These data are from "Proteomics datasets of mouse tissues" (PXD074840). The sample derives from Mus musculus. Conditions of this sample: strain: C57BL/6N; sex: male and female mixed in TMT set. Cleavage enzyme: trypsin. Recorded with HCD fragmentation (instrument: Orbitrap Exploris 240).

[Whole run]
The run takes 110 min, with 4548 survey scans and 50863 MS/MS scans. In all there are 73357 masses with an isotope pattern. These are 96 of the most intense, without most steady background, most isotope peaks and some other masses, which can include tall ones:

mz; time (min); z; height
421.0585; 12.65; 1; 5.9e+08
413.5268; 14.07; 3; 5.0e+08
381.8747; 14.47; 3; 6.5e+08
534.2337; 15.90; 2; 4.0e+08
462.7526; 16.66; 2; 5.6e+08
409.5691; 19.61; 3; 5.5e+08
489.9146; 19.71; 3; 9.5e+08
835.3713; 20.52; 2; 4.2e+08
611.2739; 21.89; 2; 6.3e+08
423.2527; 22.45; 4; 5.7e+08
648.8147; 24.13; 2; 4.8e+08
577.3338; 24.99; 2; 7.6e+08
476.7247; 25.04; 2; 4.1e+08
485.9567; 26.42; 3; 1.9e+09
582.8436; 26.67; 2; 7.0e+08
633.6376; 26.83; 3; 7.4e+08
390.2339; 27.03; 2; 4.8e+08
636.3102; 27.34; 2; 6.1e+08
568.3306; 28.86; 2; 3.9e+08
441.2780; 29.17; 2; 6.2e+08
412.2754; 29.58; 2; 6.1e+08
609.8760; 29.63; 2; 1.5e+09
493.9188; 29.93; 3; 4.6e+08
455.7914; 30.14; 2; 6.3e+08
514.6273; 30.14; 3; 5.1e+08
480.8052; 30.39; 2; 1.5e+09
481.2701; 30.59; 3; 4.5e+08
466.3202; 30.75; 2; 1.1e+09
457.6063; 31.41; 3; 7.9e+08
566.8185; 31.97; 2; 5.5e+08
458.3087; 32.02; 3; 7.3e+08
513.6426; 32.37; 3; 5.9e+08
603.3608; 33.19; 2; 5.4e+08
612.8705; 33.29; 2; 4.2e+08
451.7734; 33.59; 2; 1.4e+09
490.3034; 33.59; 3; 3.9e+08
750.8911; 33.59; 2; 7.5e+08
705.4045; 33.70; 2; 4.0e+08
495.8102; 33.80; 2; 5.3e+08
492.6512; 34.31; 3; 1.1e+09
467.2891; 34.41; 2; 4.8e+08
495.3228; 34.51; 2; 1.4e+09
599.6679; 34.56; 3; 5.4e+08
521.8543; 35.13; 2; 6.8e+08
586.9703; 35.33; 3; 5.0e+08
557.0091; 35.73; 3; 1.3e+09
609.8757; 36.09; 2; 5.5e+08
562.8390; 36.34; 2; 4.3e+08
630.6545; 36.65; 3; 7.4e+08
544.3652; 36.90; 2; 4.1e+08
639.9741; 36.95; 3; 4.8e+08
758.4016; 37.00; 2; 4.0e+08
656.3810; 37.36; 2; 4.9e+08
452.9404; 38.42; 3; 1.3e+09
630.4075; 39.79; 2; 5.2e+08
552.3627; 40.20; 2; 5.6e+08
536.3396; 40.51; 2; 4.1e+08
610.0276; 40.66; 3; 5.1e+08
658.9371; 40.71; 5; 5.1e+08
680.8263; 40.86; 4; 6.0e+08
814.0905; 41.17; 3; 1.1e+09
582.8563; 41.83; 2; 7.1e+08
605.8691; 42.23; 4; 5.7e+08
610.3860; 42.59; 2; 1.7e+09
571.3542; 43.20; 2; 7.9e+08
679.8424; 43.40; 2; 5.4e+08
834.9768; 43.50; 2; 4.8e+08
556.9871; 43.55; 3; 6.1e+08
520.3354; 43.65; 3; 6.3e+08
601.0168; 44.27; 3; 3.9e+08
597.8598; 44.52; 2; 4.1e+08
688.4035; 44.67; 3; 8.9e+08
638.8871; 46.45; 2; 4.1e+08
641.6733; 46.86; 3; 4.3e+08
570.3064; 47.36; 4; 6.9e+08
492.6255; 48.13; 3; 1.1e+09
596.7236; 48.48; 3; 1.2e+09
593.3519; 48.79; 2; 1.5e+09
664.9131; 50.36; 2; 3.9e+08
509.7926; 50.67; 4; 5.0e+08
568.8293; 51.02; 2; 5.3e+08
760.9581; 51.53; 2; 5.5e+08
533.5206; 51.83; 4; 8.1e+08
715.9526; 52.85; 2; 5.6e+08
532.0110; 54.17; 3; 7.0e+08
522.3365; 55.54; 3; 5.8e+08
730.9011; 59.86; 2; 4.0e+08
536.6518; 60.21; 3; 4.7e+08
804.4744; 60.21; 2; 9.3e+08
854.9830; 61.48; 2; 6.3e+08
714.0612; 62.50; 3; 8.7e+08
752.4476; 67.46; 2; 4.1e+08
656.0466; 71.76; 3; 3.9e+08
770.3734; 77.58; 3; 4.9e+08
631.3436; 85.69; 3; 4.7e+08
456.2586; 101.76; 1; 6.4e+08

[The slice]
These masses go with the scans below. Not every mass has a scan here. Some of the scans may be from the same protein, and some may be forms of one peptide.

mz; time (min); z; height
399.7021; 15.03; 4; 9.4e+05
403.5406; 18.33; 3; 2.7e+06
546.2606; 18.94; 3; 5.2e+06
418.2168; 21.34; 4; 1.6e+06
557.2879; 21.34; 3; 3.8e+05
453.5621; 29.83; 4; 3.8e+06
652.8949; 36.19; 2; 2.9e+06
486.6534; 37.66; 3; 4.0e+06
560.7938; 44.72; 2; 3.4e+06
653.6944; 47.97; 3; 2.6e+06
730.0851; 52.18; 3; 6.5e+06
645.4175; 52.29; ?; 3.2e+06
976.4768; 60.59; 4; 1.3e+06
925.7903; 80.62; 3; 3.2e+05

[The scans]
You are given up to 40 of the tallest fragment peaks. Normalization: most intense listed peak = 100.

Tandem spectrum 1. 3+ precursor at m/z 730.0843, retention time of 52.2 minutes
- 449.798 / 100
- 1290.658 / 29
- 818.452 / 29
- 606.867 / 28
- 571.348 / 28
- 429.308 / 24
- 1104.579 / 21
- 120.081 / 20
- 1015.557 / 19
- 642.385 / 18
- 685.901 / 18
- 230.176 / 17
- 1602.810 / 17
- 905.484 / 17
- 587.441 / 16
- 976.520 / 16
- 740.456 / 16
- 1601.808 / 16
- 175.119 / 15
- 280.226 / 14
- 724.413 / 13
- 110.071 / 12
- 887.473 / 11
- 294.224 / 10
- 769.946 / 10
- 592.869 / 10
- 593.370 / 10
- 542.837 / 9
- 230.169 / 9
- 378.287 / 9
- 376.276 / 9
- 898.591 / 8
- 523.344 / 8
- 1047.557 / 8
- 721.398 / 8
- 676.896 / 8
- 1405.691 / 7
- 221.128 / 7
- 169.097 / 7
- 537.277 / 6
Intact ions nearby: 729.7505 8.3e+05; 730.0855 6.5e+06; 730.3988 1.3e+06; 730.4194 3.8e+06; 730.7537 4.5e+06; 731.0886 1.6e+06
Fragment matches:
120.08: imm(F)
169.10: int PA
175.12: y1
230.17: intact tag
449.80: b4(2+)
537.28: y4
542.84: b5(2+)
571.35: b6(2+)
606.87: b7(2+)
642.39: b8(2+)
676.90: b9-H2O(2+)
685.90: b9(2+)
721.40: y6
724.41: precursor-NH3(3+)
769.95: b11(2+)
818.45: y7
887.47: y8-H2O
898.59: b4
905.48: y8
976.52: y9
1047.56: y10
1104.58: y11
1290.66: y12
1405.69: y13
1601.81: y15
1602.81: y15 iso1
First choice: [TMT6plex]-K[TMT6plex]PVDWGAASPAIQSFR - confident
From: Gamma-crystallin S (Crygs, O35486)

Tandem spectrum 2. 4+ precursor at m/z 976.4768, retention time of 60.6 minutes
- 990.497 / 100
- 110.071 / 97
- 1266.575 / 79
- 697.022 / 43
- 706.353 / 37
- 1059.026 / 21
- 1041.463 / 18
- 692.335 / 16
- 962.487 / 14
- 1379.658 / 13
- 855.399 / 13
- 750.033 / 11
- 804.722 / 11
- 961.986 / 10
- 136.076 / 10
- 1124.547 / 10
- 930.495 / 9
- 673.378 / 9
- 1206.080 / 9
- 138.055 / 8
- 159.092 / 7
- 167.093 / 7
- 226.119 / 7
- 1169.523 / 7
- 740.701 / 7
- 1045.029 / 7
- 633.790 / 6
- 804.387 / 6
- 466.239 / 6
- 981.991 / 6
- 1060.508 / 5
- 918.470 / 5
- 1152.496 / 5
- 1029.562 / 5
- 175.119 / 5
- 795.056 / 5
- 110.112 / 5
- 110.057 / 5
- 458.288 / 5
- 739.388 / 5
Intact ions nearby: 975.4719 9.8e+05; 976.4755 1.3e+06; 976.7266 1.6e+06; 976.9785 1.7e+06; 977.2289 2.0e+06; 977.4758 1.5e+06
Fragment matches:
110.07: imm(H)
136.08: imm(Y)
159.09: imm(W)
175.12: y1
226.12: int PQ
458.29: b2
466.24: y3
633.79: y10(2+)
673.38: b5
692.34: y5
706.35: b17(3+)
739.39: b11(2+)
750.03: b18(3+)
804.39: b19(3+)
804.72: b19(3+) iso1
855.40: y6
918.47: b14(2+)
930.50: b7
961.99: b15(2+)
962.49: b15(2+) iso1
981.99: b16-NH3(2+)
990.50: b16(2+)
1029.56: b8
1041.46: y8
1059.03: b17(2+)
1124.55: b18(2+)
1152.50: y9-NH3
1169.52: y9
1206.08: b19(2+)
1266.58: y10
1379.66: y11
First choice: [TMT6plex]-VEGGTWAVYERPNFSGHMYILPQGEYPEYQR - confident
From: Gamma-crystallin S (Crygs, O35486)

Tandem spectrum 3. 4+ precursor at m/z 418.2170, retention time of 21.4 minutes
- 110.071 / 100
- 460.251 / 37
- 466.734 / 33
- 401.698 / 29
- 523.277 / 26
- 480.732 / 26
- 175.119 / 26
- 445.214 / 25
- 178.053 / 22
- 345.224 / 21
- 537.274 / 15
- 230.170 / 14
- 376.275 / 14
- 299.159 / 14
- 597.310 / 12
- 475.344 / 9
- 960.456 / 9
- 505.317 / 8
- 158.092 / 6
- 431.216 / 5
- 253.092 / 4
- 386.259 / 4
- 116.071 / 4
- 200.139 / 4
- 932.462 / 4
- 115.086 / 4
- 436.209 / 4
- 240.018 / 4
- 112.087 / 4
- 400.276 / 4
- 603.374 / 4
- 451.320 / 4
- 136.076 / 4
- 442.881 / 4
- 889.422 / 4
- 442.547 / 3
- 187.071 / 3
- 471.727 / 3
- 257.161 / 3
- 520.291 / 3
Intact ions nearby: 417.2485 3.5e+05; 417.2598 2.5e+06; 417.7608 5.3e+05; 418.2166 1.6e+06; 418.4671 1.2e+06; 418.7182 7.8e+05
Fragment matches:
110.07: imm(H)
112.09: imm(R-NH3)
158.09: y1-NH3
175.12: y1
187.07: int EG
230.17: intact tag
253.09: int HD
257.16: y2-NH3
299.16: y5(2+)
345.22: y3
401.70: b5(2+)
436.21: b6-H2O(2+)
442.55: b10(3+)
442.88: b10(3+) iso1
445.21: b6(2+)
460.25: y4
471.73: b7-H2O(2+)
480.73: b7(2+)
537.27: b8(2+)
597.31: y5
889.42: b6
932.46: a7
960.46: b7
First choice: [TMT6plex]-DREGDSALHDAVR - confident
From: Ankyrin repeat domain-containing protein 2 (Ankrd2, Q9WV06)

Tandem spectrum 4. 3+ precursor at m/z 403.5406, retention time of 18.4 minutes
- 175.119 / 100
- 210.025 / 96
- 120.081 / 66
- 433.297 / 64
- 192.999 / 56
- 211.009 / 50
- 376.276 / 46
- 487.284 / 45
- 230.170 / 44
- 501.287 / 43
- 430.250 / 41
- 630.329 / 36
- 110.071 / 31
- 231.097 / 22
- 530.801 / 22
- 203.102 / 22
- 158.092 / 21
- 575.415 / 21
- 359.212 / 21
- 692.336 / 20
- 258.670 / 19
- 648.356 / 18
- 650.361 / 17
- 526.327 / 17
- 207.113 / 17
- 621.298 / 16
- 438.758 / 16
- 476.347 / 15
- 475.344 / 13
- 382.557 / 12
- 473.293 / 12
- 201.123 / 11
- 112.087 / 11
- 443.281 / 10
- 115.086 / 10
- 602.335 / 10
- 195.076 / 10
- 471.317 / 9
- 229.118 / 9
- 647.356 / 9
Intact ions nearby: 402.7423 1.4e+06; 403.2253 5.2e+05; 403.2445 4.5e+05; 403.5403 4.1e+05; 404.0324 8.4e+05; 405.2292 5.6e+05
Fragment matches:
112.09: imm(R-NH3)
158.09: y1-NH3
175.12: y1
230.17: intact tag
First choice: [TMT6plex]-VMEEC[Carbamidomethyl]RR - possible
From: Vesicle-associated membrane protein-associated protein B (Vapb, Q9QY76), if the peptide is right

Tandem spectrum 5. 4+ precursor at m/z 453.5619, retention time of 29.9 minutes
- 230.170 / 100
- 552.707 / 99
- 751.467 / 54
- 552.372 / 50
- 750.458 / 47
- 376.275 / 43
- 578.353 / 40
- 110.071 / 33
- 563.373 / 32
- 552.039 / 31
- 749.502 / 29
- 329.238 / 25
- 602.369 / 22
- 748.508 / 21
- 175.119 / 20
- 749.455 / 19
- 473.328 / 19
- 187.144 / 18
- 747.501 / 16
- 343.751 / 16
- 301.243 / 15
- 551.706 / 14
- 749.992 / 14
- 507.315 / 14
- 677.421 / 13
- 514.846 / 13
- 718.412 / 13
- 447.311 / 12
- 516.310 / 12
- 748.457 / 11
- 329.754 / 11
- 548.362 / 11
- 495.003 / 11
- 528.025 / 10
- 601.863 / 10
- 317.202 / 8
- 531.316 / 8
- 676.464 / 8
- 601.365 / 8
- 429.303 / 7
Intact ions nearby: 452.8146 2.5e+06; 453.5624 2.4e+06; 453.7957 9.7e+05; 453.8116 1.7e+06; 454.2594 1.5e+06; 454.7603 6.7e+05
Fragment matches:
230.17: intact tag
301.24: a1
329.24: b1
343.75: b2(2+)
376.28: y1
473.33: y2
495.00: y7(3+)
514.85: y5(2+)
563.37: y6(2+)
First choice: [TMT6plex]-VK[TMT6plex]PPTK[TMT6plex]PK[TMT6plex] - confident
From: Procollagen C-endopeptidase enhancer 1 (Pcolce, Q61398)

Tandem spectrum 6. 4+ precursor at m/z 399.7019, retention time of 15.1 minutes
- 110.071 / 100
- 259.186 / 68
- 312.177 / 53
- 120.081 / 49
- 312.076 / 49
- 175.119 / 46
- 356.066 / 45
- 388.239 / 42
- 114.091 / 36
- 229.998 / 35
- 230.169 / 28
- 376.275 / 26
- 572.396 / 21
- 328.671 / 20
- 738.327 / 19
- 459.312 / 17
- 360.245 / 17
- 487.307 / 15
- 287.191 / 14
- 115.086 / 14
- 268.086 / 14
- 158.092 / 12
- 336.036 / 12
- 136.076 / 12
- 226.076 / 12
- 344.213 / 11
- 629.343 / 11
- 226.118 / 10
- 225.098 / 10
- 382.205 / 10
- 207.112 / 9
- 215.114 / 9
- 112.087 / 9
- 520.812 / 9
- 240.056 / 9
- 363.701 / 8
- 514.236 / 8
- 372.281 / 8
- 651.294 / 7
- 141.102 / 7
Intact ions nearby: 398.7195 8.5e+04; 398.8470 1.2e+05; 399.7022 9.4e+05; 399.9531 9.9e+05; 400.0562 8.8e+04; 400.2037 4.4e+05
Fragment matches:
110.07: imm(H)
112.09: imm(R-NH3)
120.08: imm(F)
158.09: y1-NH3
175.12: y1
225.10: int HS
230.17: intact tag
287.19: b1
312.18: y2
360.25: a2
388.24: b2
459.31: a3
487.31: b3
514.24: y4
651.29: y5
738.33: y6
First choice: [TMT6plex]-GTVSFHSHSDHR - confident
From: Cold shock domain-containing protein E1 (Csde1, Q91W50)

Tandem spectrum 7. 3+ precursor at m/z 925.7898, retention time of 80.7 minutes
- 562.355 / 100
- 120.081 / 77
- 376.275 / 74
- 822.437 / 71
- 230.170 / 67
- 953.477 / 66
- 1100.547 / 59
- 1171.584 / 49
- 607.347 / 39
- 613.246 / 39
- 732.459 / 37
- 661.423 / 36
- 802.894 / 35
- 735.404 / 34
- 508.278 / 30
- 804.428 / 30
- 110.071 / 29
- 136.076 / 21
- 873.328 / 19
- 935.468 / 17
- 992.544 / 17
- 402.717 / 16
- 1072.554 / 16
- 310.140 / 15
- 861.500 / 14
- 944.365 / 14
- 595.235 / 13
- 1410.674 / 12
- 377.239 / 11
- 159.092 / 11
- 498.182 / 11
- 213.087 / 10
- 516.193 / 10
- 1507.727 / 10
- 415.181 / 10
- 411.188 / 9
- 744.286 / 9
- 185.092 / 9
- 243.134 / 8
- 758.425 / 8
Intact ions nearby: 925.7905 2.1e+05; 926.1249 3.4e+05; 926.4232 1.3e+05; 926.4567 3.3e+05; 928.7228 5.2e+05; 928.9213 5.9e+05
Fragment matches:
120.08: imm(F)
159.09: imm(W)
185.09: int PD-CO
213.09: int PD
230.17: intact tag
310.14: int PPD
376.28: y1
377.24: b1
411.19: int PPDT
508.28: b2
516.19: int PDTSD
562.36: y2
607.35: b3
613.25: int PPDTSD
661.42: y3
732.46: y4
735.40: b4
802.89: y12(2+)
804.43: b5-H2O
822.44: b5
861.50: y5
935.47: b6-H2O
953.48: b6
992.54: y6
1072.55: a7
1100.55: b7
1171.58: b8
1410.67: y10
1507.73: y11
First choice: [TMT6plex]-FMVQSMFAPPDTSDMEAVWK[TMT6plex] - confident
From: Vesicle-associated membrane protein-associated protein B (Vapb, Q9QY76)

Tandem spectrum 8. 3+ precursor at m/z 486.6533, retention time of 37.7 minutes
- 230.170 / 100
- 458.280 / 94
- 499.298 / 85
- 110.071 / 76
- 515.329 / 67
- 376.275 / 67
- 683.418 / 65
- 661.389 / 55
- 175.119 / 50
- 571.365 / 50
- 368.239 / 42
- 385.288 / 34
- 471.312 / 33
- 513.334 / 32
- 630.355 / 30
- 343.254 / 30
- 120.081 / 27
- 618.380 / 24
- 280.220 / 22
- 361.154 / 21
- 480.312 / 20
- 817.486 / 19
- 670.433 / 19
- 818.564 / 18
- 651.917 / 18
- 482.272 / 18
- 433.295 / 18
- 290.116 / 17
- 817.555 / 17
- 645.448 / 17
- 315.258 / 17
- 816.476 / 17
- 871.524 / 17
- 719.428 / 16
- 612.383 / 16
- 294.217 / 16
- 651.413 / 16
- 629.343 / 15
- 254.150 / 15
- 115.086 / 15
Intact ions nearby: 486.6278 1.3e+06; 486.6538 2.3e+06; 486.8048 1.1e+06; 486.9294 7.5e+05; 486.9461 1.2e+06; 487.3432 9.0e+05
Fragment matches:
230.17: intact tag
294.22: b1(2+)
376.28: y1
661.39: y4
871.52: y6
First choice: [TMT6plex]-K[TMT6plex]PIPGMK[TMT6plex] - probable
From: Small muscular protein (Smpx, Q9DC77)

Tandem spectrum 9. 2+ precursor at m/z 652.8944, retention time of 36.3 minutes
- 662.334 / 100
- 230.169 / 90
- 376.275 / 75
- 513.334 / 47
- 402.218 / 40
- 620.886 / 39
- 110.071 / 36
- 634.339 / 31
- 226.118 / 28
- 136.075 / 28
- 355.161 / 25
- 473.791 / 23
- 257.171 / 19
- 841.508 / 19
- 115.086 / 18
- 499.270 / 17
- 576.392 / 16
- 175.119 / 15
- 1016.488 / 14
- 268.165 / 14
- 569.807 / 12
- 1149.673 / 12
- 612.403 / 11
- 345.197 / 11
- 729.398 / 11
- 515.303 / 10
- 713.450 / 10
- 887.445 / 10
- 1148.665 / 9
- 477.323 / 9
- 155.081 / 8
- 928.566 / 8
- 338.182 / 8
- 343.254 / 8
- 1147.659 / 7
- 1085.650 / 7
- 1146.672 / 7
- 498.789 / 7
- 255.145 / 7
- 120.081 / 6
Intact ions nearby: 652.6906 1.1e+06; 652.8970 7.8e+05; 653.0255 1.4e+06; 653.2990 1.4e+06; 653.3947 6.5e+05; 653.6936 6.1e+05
Fragment matches:
230.17: intact tag
345.20: b1
376.28: y1
515.30: b3
576.39: y3
729.40: b5
First choice: [TMT6plex]-DVAVDTVK[TMT6plex] - probable
From: Synaptojanin-1 (Synj1, Q8CHC4)

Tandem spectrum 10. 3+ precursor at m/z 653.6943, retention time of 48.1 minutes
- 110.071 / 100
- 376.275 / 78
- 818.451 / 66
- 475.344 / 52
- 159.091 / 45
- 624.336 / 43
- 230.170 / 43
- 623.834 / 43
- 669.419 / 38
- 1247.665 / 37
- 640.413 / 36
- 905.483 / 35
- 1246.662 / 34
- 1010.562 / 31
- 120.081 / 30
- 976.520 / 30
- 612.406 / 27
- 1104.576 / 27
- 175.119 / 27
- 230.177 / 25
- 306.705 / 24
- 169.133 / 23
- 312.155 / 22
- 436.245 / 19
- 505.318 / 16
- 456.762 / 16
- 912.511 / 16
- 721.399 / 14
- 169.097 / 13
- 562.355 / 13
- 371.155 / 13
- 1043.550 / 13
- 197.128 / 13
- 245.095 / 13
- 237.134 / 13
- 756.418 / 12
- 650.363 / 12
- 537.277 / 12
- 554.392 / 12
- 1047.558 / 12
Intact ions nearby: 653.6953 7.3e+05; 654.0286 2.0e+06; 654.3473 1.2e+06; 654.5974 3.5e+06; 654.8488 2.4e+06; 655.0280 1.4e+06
Relative to scan 1, the neutral mass is about 229.17 Da lighter. The peaks in common include scan 1's y1, y4, y6, y7, y8, y9, y10 and y11. Shifted by that mass, divided by the ion's charge: scan 1's b4 to 669.42, b6(2+) to 456.76.
Fragment matches:
120.08: imm(F)
159.09: imm(W)
175.12: y1
230.17: intact tag
312.16: int PVD
456.76: b6(2+)
537.28: y4
554.39: b3
650.36: y5
669.42: b4
721.40: y6
818.45: y7
905.48: y8
912.51: b6
976.52: y9
1047.56: y10
1104.58: y11
First choice: K[TMT6plex]PVDWGAASPAIQSFR - probable
From: Gamma-crystallin S (Crygs, O35486)

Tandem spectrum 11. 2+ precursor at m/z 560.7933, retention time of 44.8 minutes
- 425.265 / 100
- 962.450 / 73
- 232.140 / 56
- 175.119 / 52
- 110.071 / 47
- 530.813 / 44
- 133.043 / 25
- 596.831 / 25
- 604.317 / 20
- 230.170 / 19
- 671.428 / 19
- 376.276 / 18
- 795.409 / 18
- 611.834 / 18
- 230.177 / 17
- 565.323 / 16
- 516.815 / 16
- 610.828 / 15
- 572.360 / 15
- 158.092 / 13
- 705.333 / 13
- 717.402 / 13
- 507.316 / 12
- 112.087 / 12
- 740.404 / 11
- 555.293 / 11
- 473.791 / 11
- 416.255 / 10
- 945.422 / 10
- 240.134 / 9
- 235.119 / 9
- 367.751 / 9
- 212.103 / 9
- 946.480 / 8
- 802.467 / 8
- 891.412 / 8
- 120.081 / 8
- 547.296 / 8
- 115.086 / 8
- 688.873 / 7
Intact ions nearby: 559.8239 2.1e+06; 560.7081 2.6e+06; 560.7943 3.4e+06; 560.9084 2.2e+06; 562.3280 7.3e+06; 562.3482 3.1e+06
Fragment matches:
112.09: imm(R-NH3)
158.09: y1-NH3
175.12: y1
416.26: b1
547.30: b2
604.32: b3
705.33: y6
717.40: b4
946.48: b6
First choice: [TMT6plex]-WMGLNDR - confident
From: Gamma-crystallin S (Crygs, O35486)

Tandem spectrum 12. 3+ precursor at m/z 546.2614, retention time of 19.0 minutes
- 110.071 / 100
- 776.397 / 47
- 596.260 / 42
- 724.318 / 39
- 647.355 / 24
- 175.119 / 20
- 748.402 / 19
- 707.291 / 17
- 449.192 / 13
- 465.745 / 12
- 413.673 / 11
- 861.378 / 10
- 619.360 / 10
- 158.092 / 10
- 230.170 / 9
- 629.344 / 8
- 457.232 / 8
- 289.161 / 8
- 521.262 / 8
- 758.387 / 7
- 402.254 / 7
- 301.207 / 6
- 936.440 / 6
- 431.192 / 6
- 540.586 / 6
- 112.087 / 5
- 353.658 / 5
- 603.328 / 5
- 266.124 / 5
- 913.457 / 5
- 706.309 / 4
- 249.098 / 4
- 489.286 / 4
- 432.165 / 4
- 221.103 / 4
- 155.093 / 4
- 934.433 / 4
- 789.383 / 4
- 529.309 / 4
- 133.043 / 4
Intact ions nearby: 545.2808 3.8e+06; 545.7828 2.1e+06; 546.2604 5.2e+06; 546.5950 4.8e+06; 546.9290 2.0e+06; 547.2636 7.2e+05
Fragment matches:
110.07: imm(H)
112.09: imm(R-NH3)
133.04: imm(C(cam))
158.09: y1-NH3
175.12: y1
230.17: intact tag
266.12: int HQ
289.16: y3
301.21: b1
402.25: b2
431.19: y7(2+)
432.17: y4-NH3
449.19: y4
457.23: b7(2+)
489.29: b3
521.26: b8(2+)
540.59: precursor-NH3(3+)
596.26: y5
619.36: a5
629.34: b5-H2O
647.36: b5
707.29: y6-NH3
724.32: y6
748.40: a6
758.39: b6-H2O
776.40: b6
861.38: y7
913.46: b7
First choice: [TMT6plex]-ATSGTEHQFC[Carbamidomethyl]GGR - confident
From: Procollagen C-endopeptidase enhancer 1 (Pcolce, Q61398)

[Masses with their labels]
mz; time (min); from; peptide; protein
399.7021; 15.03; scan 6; [TMT6plex]-GTVSFHSHSDHR; Csde1
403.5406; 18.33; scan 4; [TMT6plex]-VMEEC[Carbamidomethyl]RR (uncertain); Vapb, if the peptide is right
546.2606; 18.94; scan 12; [TMT6plex]-ATSGTEHQFC[Carbamidomethyl]GGR; Pcolce
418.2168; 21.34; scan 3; [TMT6plex]-DREGDSALHDAVR; Ankrd2
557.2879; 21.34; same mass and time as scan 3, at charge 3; [TMT6plex]-DREGDSALHDAVR; Ankrd2
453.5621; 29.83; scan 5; [TMT6plex]-VK[TMT6plex]PPTK[TMT6plex]PK[TMT6plex]; Pcolce
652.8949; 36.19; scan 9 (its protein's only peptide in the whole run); [TMT6plex]-DVAVDTVK[TMT6plex]; Synj1 (rests on one peptide)
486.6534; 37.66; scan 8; [TMT6plex]-K[TMT6plex]PIPGMK[TMT6plex]; Smpx
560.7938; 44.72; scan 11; [TMT6plex]-WMGLNDR; Crygs
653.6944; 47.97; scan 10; K[TMT6plex]PVDWGAASPAIQSFR; Crygs
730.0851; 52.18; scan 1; [TMT6plex]-K[TMT6plex]PVDWGAASPAIQSFR; Crygs
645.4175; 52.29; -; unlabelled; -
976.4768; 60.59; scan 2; [TMT6plex]-VEGGTWAVYERPNFSGHMYILPQGEYPEYQR; Crygs
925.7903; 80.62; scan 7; [TMT6plex]-FMVQSMFAPPDTSDMEAVWK[TMT6plex]; Vapb

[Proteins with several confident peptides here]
- Scans 1, 2, 10 and 11: 3 peptides of Gamma-crystallin S (Crygs, O35486). These scans cover residues 42-79 and 159-174 of its 178 residues.
- Scans 5 and 12: 2 peptides of Procollagen C-endopeptidase enhancer 1 (Pcolce, Q61398). These scans cover residues 149-161 and 307-314 of its 468 residues.